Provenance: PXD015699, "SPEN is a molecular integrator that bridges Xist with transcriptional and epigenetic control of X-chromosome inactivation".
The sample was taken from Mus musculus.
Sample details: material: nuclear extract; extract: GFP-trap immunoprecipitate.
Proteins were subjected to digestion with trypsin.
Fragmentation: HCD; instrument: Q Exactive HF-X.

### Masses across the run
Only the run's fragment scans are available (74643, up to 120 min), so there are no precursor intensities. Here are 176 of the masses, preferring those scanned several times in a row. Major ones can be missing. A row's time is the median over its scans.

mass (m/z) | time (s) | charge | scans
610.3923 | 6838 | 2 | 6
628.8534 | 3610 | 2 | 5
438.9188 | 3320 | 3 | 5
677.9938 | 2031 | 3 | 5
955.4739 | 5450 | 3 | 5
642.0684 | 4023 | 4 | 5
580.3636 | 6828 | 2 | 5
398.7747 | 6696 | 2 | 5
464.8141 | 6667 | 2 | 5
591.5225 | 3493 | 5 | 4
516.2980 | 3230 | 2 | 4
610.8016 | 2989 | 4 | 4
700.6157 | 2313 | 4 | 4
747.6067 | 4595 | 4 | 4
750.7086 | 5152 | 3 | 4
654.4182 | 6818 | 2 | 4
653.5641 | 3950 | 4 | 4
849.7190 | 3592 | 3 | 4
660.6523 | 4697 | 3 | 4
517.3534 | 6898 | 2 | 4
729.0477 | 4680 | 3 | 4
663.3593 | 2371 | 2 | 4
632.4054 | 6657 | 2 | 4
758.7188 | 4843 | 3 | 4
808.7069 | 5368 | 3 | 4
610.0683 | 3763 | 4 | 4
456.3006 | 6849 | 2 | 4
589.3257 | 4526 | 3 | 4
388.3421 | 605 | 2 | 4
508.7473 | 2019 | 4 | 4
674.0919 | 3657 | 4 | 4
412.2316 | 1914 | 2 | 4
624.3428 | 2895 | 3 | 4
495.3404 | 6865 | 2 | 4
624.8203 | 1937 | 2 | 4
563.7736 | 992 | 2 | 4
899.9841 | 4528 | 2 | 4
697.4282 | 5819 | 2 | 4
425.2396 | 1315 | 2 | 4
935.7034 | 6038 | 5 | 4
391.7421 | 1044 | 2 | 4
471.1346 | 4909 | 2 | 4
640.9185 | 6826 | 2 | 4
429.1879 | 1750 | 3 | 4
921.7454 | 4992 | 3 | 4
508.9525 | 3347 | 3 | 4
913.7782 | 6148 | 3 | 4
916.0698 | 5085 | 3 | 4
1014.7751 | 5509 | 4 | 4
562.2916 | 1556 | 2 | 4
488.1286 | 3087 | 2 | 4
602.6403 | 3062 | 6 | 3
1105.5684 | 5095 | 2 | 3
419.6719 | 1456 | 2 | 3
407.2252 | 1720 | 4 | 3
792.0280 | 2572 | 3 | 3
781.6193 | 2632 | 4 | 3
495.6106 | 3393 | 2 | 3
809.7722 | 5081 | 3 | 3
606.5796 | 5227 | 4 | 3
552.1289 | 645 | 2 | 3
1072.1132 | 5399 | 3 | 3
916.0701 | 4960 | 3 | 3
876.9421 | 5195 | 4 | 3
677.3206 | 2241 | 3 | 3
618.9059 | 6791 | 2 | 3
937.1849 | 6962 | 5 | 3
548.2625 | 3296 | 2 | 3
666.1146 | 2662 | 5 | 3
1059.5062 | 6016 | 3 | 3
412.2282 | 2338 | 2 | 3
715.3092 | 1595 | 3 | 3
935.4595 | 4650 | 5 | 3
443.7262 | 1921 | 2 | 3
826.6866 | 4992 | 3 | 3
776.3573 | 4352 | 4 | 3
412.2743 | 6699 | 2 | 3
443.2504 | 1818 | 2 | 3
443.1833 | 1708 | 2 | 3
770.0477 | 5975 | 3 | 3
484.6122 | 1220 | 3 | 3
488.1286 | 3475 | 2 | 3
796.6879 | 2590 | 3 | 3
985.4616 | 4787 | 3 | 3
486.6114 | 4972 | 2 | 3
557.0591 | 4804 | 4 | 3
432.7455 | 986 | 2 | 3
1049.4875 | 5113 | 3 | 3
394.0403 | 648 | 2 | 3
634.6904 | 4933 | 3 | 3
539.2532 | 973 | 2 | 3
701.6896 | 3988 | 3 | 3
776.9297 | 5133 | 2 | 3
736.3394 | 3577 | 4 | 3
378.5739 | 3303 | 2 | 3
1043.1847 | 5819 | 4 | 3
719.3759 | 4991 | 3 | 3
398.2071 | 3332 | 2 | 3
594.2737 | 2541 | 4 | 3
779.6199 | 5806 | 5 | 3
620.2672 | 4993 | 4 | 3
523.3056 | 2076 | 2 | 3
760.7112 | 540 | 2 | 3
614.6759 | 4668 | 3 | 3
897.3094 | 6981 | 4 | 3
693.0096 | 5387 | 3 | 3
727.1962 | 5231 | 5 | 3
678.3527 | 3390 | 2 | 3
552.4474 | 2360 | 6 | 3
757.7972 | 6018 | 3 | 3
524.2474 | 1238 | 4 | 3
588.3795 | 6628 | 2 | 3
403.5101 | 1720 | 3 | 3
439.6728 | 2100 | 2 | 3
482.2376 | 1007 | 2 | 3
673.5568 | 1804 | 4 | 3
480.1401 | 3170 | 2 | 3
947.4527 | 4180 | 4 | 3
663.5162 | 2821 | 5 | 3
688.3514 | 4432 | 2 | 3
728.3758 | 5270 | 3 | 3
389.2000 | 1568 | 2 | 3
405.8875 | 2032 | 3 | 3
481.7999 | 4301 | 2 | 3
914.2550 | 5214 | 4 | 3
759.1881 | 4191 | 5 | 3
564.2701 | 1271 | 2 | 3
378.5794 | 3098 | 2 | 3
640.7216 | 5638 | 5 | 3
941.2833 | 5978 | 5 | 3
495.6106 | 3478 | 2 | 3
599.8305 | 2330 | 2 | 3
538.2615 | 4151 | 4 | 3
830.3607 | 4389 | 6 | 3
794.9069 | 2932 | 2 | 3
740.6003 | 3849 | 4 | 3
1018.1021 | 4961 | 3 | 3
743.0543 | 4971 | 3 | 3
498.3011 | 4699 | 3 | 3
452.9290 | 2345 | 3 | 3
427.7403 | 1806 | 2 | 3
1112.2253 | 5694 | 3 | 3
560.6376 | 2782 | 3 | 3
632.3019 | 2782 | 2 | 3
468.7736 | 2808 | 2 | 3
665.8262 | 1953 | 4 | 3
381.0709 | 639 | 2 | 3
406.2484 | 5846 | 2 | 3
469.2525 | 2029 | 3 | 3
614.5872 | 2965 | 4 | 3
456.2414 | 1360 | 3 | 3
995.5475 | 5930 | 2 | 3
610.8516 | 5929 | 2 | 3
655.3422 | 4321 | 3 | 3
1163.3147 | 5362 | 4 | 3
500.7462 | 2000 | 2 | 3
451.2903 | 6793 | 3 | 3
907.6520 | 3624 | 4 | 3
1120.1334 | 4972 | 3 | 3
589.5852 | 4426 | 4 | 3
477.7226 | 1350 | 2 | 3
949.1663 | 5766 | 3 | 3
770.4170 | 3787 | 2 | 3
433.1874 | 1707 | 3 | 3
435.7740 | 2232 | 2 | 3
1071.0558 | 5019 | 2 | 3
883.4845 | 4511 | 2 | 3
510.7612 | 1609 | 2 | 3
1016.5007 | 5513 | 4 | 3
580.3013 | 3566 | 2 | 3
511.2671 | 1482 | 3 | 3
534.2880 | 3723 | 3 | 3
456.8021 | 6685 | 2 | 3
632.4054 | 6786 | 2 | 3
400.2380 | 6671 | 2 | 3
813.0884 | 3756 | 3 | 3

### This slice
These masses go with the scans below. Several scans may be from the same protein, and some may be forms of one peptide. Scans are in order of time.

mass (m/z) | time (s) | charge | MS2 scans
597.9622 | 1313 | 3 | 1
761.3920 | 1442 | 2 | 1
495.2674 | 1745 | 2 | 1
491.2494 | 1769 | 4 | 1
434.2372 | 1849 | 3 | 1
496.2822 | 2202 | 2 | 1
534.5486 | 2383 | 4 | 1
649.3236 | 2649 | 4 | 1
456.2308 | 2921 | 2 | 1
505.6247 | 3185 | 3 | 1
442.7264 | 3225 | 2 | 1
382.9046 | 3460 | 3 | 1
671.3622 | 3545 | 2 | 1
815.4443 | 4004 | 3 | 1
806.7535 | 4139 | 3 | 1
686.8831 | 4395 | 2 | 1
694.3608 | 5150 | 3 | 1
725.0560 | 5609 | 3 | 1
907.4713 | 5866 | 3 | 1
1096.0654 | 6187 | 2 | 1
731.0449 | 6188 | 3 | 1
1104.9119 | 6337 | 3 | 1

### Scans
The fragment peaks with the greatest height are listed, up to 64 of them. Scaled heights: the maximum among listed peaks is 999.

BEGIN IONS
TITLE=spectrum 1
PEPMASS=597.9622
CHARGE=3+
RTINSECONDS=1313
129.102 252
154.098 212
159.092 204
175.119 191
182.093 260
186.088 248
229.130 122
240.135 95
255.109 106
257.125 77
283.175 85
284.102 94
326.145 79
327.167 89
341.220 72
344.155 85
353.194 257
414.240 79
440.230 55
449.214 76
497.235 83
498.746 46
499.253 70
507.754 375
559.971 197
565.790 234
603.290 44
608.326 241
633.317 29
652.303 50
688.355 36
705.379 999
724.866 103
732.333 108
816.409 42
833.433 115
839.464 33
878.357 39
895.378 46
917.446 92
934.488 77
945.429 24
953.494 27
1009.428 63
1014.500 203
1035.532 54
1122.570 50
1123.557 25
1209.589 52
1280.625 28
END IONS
Peptide call: AGGASPAASSTTQPPAQHR (99%)
From: Interferon regulatory factor 2-binding protein 1 (Irf2bp1, Q8R3Y8)
What each peak is: 175.119 is y1; 186.088 is b3; 229.130 is a4; 240.135 is internal-PAA; 257.125 is b4; 326.145 is b5-H2O; 327.167 is internal-TQP; 344.155 is b5; 353.194 is y6++; 440.230 is y3; 608.326 is y5; 652.303 is b9-H2O; 688.355 is y6-NH3; 705.379 is y6; 724.866 is y14++; 816.409 is y7-NH3; 833.433 is y7; 917.446 is y8-NH3; 934.488 is y8; 1035.532 is y9; 1122.570 is y10; 1209.589 is y11; 1280.625 is y12

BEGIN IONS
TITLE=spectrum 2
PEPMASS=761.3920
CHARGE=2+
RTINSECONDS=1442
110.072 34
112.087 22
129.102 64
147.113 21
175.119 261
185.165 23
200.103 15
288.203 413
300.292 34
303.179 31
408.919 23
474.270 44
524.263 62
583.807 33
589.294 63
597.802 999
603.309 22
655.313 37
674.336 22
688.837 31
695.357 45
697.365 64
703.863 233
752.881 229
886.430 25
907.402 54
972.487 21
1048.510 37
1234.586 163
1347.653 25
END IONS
Peptide call: VIDGPHSGREGEIR (90%)
From: Transcription elongation factor SPT5 (Supt5h, O55201)
What each peak is: 110.072 is imm H; 112.087 is imm R-NH3; 175.119 is y1; 185.165 is a2; 288.203 is y2; 474.270 is y4; 589.294 is y11-NH3++; 597.802 is y11++; 603.309 is y5; 655.313 is y12++; 674.336 is b13++; 752.881 is precursor-NH3++; 886.430 is y8-NH3; 1048.510 is b10; 1234.586 is b12; 1347.653 is b13

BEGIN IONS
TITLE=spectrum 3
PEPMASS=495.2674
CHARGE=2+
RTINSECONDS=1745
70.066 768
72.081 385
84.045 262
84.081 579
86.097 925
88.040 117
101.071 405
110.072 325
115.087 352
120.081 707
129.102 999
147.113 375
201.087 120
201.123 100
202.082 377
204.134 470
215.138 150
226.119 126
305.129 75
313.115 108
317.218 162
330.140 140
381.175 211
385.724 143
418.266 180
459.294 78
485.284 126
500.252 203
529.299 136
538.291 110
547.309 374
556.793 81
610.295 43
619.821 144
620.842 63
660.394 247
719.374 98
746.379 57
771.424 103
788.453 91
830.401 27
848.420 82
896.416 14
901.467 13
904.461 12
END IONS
Peptide call: SNQIETLGK (99%)
From: General transcription factor 3C polypeptide 1 (Gtf3c1, Q8K284)
What each peak is: 84.045 is imm E-H2O; 84.081 is imm K-NH3; 86.097 is imm L/I; 101.071 is imm Q; 129.102 is y1-H2O; 147.113 is y1; 201.123 is y4-NH3++; 202.082 is b2; 204.134 is y2; 313.115 is b3-NH3; 317.218 is y3; 330.140 is b3; 385.724 is y7-H2O++; 418.266 is y4; 529.299 is y5-H2O; 547.309 is y5; 660.394 is y6; 771.424 is y7-NH3; 788.453 is y7

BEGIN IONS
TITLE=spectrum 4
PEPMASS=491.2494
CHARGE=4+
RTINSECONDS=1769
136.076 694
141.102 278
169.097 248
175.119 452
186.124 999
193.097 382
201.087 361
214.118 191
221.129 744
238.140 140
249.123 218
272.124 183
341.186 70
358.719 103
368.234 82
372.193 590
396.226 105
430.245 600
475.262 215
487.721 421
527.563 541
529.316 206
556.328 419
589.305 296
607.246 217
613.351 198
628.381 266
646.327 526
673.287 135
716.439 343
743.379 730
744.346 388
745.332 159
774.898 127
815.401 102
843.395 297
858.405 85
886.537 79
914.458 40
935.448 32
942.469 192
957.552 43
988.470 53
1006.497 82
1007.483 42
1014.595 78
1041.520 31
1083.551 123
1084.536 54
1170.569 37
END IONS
Peptide call: NVAEALGHSPKDPGGGGGSVR (99%)
From: Interferon regulatory factor 2-binding protein 1 (Irf2bp1, Q8R3Y8)
What each peak is: 175.119 is y1; 186.124 is a2; 214.118 is b2; 272.124 is internal-AEA; 372.193 is y9++; 475.262 is y5; 589.305 is y7; 646.327 is y8; 743.379 is y9; 774.898 is y17++; 858.405 is y10; 1083.551 is y12
Likely co-fragmented peptide: RNEESGAVVVPGTR/3 at m/z 490.93, with 628.381 is y6; 673.287 is b6; 843.395 is b8; 942.469 is b9

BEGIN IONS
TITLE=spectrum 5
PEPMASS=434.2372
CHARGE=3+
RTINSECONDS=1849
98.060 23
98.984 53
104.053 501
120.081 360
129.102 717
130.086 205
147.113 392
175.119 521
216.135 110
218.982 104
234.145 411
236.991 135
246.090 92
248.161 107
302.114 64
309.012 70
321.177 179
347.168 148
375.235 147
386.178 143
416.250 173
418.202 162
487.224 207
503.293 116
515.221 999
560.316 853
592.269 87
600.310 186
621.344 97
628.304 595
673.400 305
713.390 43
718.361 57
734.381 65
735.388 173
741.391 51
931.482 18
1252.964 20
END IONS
Peptide call: RDNELIGQTVR (99%)
From: Transcription elongation factor SPT5 (Supt5h, O55201)
What each peak is: 175.119 is y1; 375.235 is y3; 386.178 is b3; 487.224 is a4; 503.293 is y4; 515.221 is b4; 560.316 is y5; 600.310 is a5; 628.304 is b5; 673.400 is y6; 713.390 is a6; 741.391 is b6

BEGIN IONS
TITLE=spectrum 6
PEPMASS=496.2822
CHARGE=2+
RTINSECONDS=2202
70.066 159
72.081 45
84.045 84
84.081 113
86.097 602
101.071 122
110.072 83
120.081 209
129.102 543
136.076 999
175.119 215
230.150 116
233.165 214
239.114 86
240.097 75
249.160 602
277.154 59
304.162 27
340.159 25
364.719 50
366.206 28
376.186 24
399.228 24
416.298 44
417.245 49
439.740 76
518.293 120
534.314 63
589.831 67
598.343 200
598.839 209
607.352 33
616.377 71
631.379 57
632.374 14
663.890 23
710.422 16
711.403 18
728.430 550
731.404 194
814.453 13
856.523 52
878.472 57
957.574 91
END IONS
Peptide call: LFDAEKIR (99%)
From: Transcription elongation factor SPT5 (Supt5h, O55201)
What each peak is: 84.045 is imm E-H2O; 84.081 is imm K-NH3; 86.097 is imm L/I; 120.081 is imm F; 175.119 is y1; 233.165 is a2; 366.206 is y6++; 376.186 is b3; 416.298 is y3; 439.740 is y7++; 616.377 is y5; 731.404 is y6; 878.472 is y7

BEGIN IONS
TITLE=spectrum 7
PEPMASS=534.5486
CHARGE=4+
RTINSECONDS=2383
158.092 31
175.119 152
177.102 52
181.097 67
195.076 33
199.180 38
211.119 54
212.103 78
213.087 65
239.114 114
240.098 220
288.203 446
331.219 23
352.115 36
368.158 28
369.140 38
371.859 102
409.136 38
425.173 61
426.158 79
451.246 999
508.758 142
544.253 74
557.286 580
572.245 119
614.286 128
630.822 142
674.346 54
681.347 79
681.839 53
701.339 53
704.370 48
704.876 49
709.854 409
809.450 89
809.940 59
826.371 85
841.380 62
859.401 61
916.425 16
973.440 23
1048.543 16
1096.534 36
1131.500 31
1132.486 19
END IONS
Peptide call: none found

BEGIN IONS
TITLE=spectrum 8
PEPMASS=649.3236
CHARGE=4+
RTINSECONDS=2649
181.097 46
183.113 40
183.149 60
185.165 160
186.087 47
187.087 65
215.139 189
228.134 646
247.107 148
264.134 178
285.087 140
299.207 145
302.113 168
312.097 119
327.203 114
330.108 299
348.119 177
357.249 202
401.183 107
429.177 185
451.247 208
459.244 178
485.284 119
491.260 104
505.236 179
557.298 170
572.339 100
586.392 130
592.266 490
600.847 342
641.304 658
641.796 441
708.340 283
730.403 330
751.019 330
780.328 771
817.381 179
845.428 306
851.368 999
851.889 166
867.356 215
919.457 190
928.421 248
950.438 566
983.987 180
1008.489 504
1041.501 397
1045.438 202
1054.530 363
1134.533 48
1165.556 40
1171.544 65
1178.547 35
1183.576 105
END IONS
Peptide call: GGLVWDENSSDGRYVKENCKPLK (90%)
From: Dual specificity protein kinase CLK3 (Clk3, O35492)
What each peak is: 228.134 is b3; 299.207 is a4; 327.203 is b4; 357.249 is y3; 919.457 is y16++; 983.987 is y17++; 1041.501 is y18++; 1134.533 is y19++
Likely co-fragmented peptide: QYYDGTIFHR/2 at m/z 650.31, with 459.244 is y3; 730.403 is y6; 845.428 is y7; 1008.489 is y8

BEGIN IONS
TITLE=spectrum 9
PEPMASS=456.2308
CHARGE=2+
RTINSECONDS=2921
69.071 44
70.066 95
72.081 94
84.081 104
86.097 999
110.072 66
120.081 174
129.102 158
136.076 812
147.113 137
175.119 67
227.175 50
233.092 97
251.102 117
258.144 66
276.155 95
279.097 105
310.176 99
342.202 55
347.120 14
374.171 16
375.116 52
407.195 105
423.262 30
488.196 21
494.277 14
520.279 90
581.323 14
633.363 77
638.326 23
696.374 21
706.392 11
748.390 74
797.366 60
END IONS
Peptide call: YDILMEK (99%)
From: General transcription factor 3C polypeptide 1 (Gtf3c1, Q8K284)
What each peak is: 84.081 is imm K-NH3; 86.097 is imm L/I; 129.102 is y1-H2O; 136.076 is imm Y; 147.113 is y1; 227.175 is internal-IL; 251.102 is a2; 258.144 is y2-H2O; 276.155 is y2; 279.097 is b2; 342.202 is internal-DIL; 374.171 is b3-H2O; 407.195 is y3; 520.279 is y4; 633.363 is y5; 748.390 is y6

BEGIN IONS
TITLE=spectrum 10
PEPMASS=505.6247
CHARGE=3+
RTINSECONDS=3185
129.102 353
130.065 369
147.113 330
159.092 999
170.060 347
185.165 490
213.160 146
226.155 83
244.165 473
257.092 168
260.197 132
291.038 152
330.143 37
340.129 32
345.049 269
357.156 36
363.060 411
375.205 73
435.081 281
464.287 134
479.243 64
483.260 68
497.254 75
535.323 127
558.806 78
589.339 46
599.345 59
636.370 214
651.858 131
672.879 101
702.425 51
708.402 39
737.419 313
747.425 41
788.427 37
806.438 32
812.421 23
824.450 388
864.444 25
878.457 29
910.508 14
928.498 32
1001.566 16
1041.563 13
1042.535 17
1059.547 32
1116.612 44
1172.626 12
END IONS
Peptide call: VLSVDGNKITIMPK (99%)
From: Transcription elongation factor SPT5 (Supt5h, O55201)
What each peak is: 129.102 is y1-H2O; 147.113 is y1; 185.165 is a2; 213.160 is b2; 226.155 is y2-H2O; 244.165 is y2; 375.205 is y3; 558.806 is y10++; 589.339 is y5; 599.345 is y11-H2O++; 651.858 is y12++; 702.425 is y6; 708.402 is y13++; 1001.566 is y9; 1116.612 is y10

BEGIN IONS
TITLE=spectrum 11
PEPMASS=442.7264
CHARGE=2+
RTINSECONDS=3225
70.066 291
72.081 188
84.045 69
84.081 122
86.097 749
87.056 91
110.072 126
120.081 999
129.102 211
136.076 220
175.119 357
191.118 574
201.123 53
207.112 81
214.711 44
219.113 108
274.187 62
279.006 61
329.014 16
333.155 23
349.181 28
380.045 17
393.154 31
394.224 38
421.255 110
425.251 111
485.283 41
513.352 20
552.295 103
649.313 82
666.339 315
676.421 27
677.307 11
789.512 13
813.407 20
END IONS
Peptide call: AFNMFVR (99%)
From: Nucleolar protein 4-like (Nol4l, Q6DIB4) (or a close relative)
What each peak is: 72.081 is imm V; 87.056 is imm N; 120.081 is imm F; 175.119 is y1; 191.118 is a2; 219.113 is b2; 274.187 is y2; 333.155 is b3; 421.255 is y3; 552.295 is y4; 649.313 is y5-NH3; 666.339 is y5; 813.407 is y6

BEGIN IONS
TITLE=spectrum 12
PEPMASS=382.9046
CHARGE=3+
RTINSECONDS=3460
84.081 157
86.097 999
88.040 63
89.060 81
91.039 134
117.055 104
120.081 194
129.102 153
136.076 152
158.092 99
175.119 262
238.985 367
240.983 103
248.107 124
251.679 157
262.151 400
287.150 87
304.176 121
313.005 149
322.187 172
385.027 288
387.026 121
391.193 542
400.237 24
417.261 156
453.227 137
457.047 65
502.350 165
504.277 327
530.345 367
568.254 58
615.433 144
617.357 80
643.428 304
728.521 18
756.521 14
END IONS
Peptide call: FRLILIESR (99%)
From: Small ribosomal subunit protein uS15 (Rps13, P62301)
What each peak is: 86.097 is imm L/I; 120.081 is imm F; 158.092 is y1-NH3; 175.119 is y1; 262.151 is y2; 287.150 is b2-NH3; 304.176 is b2; 391.193 is y3; 400.237 is b3-NH3; 417.261 is b3; 502.350 is a4; 504.277 is y4; 530.345 is b4; 615.433 is a5; 617.357 is y5; 643.428 is b5

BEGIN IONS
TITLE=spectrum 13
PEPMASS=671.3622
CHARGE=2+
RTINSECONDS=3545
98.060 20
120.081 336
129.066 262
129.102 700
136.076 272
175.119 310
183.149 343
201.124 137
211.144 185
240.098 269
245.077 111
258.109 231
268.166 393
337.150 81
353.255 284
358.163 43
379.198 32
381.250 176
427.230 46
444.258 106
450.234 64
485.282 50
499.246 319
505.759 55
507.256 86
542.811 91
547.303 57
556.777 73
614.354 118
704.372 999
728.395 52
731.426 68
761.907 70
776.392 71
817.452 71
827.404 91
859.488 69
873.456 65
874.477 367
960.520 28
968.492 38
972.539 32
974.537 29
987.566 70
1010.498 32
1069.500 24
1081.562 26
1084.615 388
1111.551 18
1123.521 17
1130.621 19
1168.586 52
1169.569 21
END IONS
Peptide call: EQPLGLPYPATR (99%)
From: Nuclear receptor corepressor 1 (Ncor1, Q60974)
What each peak is: 136.076 is imm Y; 175.119 is y1; 183.149 is internal-PL-CO; 211.144 is internal-PL; 240.098 is b2-H2O; 258.109 is b2; 268.166 is internal-PLG; 337.150 is b3-H2O; 381.250 is internal-PLGL; 427.230 is y4-NH3; 444.258 is y4; 450.234 is b4-H2O; 485.282 is y9-H2O++; 507.256 is b5-H2O; 542.811 is y10++; 704.372 is y6; 817.452 is y7; 874.477 is y8; 987.566 is y9; 1084.615 is y10

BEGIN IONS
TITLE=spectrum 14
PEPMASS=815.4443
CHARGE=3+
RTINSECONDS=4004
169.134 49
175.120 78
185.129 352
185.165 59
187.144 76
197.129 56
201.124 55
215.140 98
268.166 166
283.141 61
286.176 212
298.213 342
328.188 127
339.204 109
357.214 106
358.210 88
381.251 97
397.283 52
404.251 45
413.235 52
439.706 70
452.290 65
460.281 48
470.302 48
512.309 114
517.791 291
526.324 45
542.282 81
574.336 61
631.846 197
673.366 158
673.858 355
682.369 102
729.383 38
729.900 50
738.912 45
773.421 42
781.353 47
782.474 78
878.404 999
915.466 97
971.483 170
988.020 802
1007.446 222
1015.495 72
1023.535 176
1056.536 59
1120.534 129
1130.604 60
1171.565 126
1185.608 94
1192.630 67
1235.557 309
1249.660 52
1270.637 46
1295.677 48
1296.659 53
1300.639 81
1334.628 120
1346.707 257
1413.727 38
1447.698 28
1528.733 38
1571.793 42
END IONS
Peptide call: ALTLAPGLSPARPLFGSDFEKEK (90%)
From: Interferon regulatory factor 2-binding protein 1 (Irf2bp1, Q8R3Y8)
What each peak is: 185.129 is b2; 268.166 is b3-H2O; 286.176 is b3; 339.204 is internal-LAPG; 358.210 is internal-PLF; 381.251 is b4-H2O; 404.251 is y3; 452.290 is b5-H2O; 470.302 is b5; 988.020 is y18++; 1023.535 is y19++; 1130.604 is y21++; 1296.659 is y11
Likely co-fragmented peptide: AILVDLEPGTM(+15.99)DSVR/2 at m/z 816.42, with 175.120 is y1; 298.213 is b3; 397.283 is b4; 512.309 is b5; 781.353 is y7; 878.404 is y8; 1007.446 is y9; 1120.534 is y10; 1235.557 is y11; 1334.628 is y12

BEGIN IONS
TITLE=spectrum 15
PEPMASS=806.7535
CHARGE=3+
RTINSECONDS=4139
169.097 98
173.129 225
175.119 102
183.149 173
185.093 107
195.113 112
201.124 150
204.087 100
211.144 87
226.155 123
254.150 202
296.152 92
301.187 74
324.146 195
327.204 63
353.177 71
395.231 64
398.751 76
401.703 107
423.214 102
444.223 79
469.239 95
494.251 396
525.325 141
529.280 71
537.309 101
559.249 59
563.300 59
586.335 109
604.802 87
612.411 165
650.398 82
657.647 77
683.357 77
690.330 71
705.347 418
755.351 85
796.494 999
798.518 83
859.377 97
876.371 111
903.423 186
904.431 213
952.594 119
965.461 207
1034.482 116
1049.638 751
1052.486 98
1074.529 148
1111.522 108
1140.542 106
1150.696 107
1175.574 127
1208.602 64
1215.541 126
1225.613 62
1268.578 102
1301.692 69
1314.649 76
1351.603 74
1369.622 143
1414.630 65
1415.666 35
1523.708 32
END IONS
Peptide call: HWVAPGGPYSSETPGVPSPIAALK (99%)
From: Interferon regulatory factor 2-binding protein 1 (Irf2bp1, Q8R3Y8)
What each peak is: 169.097 is internal-AP; 183.149 is internal-PI-CO; 185.093 is internal-PS; 211.144 is internal-PI; 254.150 is internal-PGV; 296.152 is b5++; 324.146 is b2; 353.177 is b7++; 395.231 is internal-PSPI; 398.751 is y8++; 401.703 is b8++; 423.214 is b3; 494.251 is b4; 525.325 is y11++; 559.249 is internal-PGGPYS; 612.411 is y6; 705.347 is b7; 796.494 is y8; 952.594 is y10; 965.461 is b9; 1034.482 is b10-H2O; 1049.638 is y11; 1052.486 is b10; 1150.696 is y12; 1268.578 is b12; 1351.603 is b13-H2O; 1369.622 is b13; 1523.708 is b15

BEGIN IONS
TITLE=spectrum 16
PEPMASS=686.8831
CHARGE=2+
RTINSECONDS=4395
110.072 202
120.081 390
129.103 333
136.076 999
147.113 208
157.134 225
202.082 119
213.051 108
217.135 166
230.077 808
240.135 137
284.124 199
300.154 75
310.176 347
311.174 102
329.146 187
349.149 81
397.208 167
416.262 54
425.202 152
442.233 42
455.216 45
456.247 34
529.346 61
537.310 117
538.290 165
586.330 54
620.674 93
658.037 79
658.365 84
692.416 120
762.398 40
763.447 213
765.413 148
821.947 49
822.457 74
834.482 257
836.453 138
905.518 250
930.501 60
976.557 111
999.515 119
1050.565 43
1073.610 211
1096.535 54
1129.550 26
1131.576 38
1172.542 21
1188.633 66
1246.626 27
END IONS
Peptide call: ALDPAAAAYLLQR (99%)
From: a variant or close relative of Nuclear receptor corepressor 1 (Ncor1, Q60974)
What each peak is: 136.076 is imm Y; 157.134 is a2; 240.135 is internal-PAA; 284.124 is internal-DPA; 300.154 is b3; 397.208 is b4; 416.262 is y3; 529.346 is y4; 537.310 is y10++; 692.416 is y5; 763.447 is y6; 834.482 is y7; 905.518 is y8; 976.557 is y9; 1073.610 is y10; 1188.633 is y11
Likely co-fragmented peptide: DNVILSDIRKPPAHVFHSGPFVYANILDYK/5 at m/z 685.97, with 147.113 is y1; 230.077 is b2; 310.176 is y2; 329.146 is b3; 425.202 is y3; 538.290 is y4; 765.413 is y6; 836.453 is y7; 999.515 is y8

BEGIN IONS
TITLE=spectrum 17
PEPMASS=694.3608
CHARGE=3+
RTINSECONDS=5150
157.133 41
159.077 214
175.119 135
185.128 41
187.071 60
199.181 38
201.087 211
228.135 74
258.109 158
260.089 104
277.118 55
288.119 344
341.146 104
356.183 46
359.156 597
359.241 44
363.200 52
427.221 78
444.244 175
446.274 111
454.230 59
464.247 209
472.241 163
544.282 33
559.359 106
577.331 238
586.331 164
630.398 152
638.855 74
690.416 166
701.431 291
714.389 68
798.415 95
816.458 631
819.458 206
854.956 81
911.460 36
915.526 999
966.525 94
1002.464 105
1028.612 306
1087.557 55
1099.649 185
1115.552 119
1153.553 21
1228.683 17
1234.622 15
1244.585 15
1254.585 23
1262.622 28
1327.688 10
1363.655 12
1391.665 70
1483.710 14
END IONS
Peptide call: SGDLLMRDNLFEIITTSR (99%)
From: Pleckstrin homology domain-containing family A member 2 (Plekha2, Q9ERS5)
What each peak is: 175.119 is y1; 260.089 is b3; 363.200 is y3; 464.247 is y4; 577.331 is y5; 690.416 is y6; 798.415 is y13++; 819.458 is y7; 854.956 is y14++; 966.525 is y8; 1002.464 is b9; 1087.557 is a10; 1115.552 is b10; 1234.622 is a11; 1262.622 is b11; 1391.665 is b12
Likely co-fragmented peptide: TGEAIVDAALSALR/2 at m/z 693.88, with 159.077 is b2; 288.119 is b3; 359.156 is b4; 359.241 is y3; 446.274 is y4; 472.241 is b5; 559.359 is y5; 630.398 is y6; 701.431 is y7; 816.458 is y8; 915.526 is y9; 1028.612 is y10; 1099.649 is y11

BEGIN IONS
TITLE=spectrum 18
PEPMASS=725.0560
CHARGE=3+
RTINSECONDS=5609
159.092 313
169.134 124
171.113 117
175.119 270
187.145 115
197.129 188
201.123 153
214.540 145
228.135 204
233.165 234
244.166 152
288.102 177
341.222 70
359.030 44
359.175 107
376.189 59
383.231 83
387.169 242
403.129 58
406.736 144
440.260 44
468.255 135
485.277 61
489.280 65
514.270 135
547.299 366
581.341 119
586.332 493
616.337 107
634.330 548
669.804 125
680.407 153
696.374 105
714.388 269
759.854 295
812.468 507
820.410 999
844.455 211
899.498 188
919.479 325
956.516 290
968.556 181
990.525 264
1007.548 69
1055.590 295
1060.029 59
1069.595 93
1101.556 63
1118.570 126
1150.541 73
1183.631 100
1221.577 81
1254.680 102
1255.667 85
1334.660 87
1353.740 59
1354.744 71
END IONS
Peptide call: LFDPRVDIVQAVWSPFQR (99%)
From: Vitamin K-dependent gamma-carboxylase (Ggcx, Q9QYC7)
What each peak is: 159.092 is imm W; 171.113 is internal-AV; 175.119 is y1; 228.135 is internal-VQ; 233.165 is a2; 376.189 is b3; 468.255 is internal-DPRV; 547.299 is y4; 581.341 is internal-PRVDI; 634.330 is y5; 680.407 is internal-PRVDIV; 714.388 is y12-H2O++; 820.410 is y6; 899.498 is y15++; 919.479 is y7; 956.516 is b8; 990.525 is y8; 1055.590 is b9; 1101.556 is y9-NH3; 1118.570 is y9; 1183.631 is b10; 1254.680 is b11; 1353.740 is b12; 1354.744 is b12 isotope

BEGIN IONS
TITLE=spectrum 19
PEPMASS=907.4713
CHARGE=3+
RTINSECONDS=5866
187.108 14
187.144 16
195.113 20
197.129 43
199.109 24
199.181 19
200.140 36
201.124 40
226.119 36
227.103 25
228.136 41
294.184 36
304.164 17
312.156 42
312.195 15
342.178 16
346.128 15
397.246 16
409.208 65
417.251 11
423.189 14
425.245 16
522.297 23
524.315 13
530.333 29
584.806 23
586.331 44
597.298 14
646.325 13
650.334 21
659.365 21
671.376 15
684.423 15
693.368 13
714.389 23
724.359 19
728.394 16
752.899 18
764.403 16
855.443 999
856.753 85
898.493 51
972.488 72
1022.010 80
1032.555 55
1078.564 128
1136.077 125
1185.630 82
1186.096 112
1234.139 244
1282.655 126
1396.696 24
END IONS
Peptide call: GVPPVDIVFERDMLTQTYELIER (99%)
From: General transcription factor 3C polypeptide 1 (Gtf3c1, Q8K284)
What each peak is: 294.184 is internal-VPP; 304.164 is y2; 312.156 is internal-PVD; 409.208 is internal-PPVD; 417.251 is y3; 425.245 is internal-PVDI; 522.297 is internal-PPVDI; 524.315 is internal-PVDIV; 530.333 is y4; 671.376 is internal-PVDIVF; 855.443 is y21+++; 972.488 is y15++; 1022.010 is y16++; 1078.564 is y17++; 1136.077 is y18++; 1234.139 is y20++; 1282.655 is y21++

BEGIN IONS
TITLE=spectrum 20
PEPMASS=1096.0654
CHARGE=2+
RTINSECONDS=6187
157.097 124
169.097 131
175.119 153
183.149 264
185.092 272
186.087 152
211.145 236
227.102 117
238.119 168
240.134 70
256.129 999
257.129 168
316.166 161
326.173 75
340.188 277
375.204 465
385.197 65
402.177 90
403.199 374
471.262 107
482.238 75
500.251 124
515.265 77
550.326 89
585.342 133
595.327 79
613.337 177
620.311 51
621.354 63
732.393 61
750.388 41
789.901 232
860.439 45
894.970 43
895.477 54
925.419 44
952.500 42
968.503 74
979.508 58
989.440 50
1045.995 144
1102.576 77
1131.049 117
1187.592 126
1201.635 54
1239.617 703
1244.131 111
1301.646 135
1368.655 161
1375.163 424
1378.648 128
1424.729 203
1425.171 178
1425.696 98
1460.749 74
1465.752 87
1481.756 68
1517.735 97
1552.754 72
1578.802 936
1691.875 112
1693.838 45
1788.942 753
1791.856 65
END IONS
Peptide call: SPAFPLPLEPYTQEFLWR (99%)
From: General transcription factor 3C polypeptide 1 (Gtf3c1, Q8K284)
What each peak is: 157.097 is a2; 169.097 is internal-PA; 175.119 is y1; 183.149 is internal-PL-CO; 185.092 is b2; 211.145 is internal-PL; 227.102 is internal-EP; 238.119 is b3-H2O; 256.129 is b3; 316.166 is internal-PAF; 340.188 is internal-PLE; 375.204 is a4; 403.199 is b4; 482.238 is b5-H2O; 500.251 is b5; 550.326 is internal-PLPLE; 585.342 is a6; 595.327 is b6-H2O; 613.337 is b6; 620.311 is y9++; 621.354 is y4; 732.393 is y5-H2O; 750.388 is y5; 789.901 is y12++; 860.439 is y6-H2O; 894.970 is y14++; 895.477 is y14++ isotope; 952.500 is b9; 968.503 is y15++; 979.508 is y7; 1239.617 is y9; 1368.655 is y10; 1424.729 is b13-NH3; 1481.756 is y11; 1552.754 is b14-H2O; 1578.802 is y12; 1691.875 is y13; 1788.942 is y14

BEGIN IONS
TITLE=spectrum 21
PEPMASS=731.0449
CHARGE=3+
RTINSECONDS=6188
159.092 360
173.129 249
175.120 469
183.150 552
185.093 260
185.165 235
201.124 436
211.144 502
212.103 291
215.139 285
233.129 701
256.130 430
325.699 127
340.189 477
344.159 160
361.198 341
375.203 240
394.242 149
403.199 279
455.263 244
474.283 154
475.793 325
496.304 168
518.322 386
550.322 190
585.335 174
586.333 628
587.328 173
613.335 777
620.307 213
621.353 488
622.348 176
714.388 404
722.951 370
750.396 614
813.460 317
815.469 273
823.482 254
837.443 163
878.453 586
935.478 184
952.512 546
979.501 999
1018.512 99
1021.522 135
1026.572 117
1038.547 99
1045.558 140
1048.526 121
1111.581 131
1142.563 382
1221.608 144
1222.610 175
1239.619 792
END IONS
Same neutral mass as scan 20, in a different charge state and at about the same time. Recurring here: scan 20's b6, b9, y1, y4, y5, y7, y9 and y9++.
Peptide call: SPAFPLPLEPYTQEFLWR (99%)
From: General transcription factor 3C polypeptide 1 (Gtf3c1, Q8K284)
What each peak is: 159.092 is imm W; 175.120 is y1; 183.150 is internal-PL-CO; 185.093 is b2; 211.144 is internal-PL; 256.130 is b3; 340.189 is internal-PLE; 361.198 is y2; 375.203 is a4; 403.199 is b4; 455.263 is internal-FPLP; 474.283 is y3; 550.322 is internal-PLPLE; 613.335 is b6; 620.307 is y9++; 621.353 is y4; 750.396 is y5; 823.482 is b8; 837.443 is y13-H2O++; 878.453 is y6; 952.512 is b9; 979.501 is y7; 1142.563 is y8; 1221.608 is y9-H2O; 1222.610 is y9-H2O isotope; 1239.619 is y9

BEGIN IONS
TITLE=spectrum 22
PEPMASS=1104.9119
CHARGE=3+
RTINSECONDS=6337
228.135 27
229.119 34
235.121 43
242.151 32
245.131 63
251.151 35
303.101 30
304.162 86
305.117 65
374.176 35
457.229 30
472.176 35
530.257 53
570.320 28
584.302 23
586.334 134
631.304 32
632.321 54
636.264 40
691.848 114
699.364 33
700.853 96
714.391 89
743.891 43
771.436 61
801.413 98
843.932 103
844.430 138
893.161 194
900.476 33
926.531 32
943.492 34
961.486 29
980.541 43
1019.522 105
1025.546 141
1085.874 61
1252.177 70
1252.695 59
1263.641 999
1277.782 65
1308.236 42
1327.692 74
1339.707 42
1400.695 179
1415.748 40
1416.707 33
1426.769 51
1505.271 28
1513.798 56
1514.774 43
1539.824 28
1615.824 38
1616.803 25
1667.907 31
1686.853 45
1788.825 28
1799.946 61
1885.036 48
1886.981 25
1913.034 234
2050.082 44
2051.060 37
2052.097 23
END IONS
Peptide call: MLEFDPAQRITLAEALLHPFFAGLTPEER (99%)
From: Dual specificity protein kinase CLK3 (Clk3, O35492)
What each peak is: 235.121 is internal-HP; 242.151 is internal-AGL; 245.131 is b2; 251.151 is internal-LH; 304.162 is y2; 374.176 is b3; 530.257 is y4; 631.304 is y5; 632.321 is y11++; 636.264 is b5; 691.848 is y12-H2O++; 699.364 is b12-H2O++; 700.853 is y12++; 743.891 is b13++; 801.413 is y7; 843.932 is b15++; 844.430 is b15++ isotope; 900.476 is b16++; 1019.522 is y9; 1025.546 is b18++; 1263.641 is y11; 1400.695 is y12; 1415.748 is b12; 1505.271 is b27++; 1513.798 is y13; 1615.824 is b14; 1686.853 is b15; 1799.946 is b16; 1885.036 is a17; 1913.034 is b17; 2050.082 is b18

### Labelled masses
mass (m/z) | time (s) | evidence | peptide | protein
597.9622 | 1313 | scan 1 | AGGASPAASSTTQPPAQHR | Irf2bp1
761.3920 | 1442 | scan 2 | VIDGPHSGREGEIR | Supt5h
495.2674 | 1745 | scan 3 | SNQIETLGK | Gtf3c1
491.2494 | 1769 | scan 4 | NVAEALGHSPKDPGGGGGSVR | Irf2bp1
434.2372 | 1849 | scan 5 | RDNELIGQTVR | Supt5h
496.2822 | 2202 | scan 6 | LFDAEKIR | Supt5h
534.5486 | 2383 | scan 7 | no label | -
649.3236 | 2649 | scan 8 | GGLVWDENSSDGRYVKENCKPLK | Clk3
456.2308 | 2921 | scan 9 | YDILMEK | Gtf3c1
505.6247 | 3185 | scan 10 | VLSVDGNKITIMPK | Supt5h
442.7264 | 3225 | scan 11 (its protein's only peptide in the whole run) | AFNMFVR | Nol4l (or a close relative) (rests on one peptide)
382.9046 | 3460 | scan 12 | FRLILIESR | Rps13
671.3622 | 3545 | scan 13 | EQPLGLPYPATR | Ncor1
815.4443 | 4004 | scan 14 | ALTLAPGLSPARPLFGSDFEKEK | Irf2bp1
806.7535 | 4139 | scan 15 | HWVAPGGPYSSETPGVPSPIAALK | Irf2bp1
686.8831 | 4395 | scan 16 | ALDPAAAAYLLQR | a variant or close relative of Ncor1
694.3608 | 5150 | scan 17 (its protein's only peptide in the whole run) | SGDLLMRDNLFEIITTSR | Plekha2 (rests on one peptide)
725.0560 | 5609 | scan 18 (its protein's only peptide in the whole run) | LFDPRVDIVQAVWSPFQR | Ggcx (rests on one peptide)
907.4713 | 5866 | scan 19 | GVPPVDIVFERDMLTQTYELIER | Gtf3c1
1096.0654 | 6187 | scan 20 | SPAFPLPLEPYTQEFLWR | Gtf3c1
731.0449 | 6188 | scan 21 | SPAFPLPLEPYTQEFLWR | Gtf3c1
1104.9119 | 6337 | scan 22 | MLEFDPAQRITLAEALLHPFFAGLTPEER | Clk3

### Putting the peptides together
- Scans 1, 4, 14 and 15: 4 peptides of Interferon regulatory factor 2-binding protein 1 (Irf2bp1, Q8R3Y8). These scans cover residues 178-200 and 404-467 of its 584 residues.
- Scans 2, 5, 6 and 10: 4 peptides of Transcription elongation factor SPT5 (Supt5h, O55201). These scans cover residues 337-344, 438-451, 600-613 and 695-705 of its 1082 residues.
- Scans 3, 9, 19, 20 and 21: 4 peptides of General transcription factor 3C polypeptide 1 (Gtf3c1, Q8K284). These scans cover residues 32-49, 255-261, 270-278 and 359-381 of its 2101 residues.
- Scans 8 and 22: 2 peptides of Dual specificity protein kinase CLK3 (Clk3, O35492). These scans cover residues 410-432 and 452-480 of its 490 residues.
- Scans 13 and 16: 2 peptides of Nuclear receptor corepressor 1 (Ncor1, Q60974) or of its close relatives.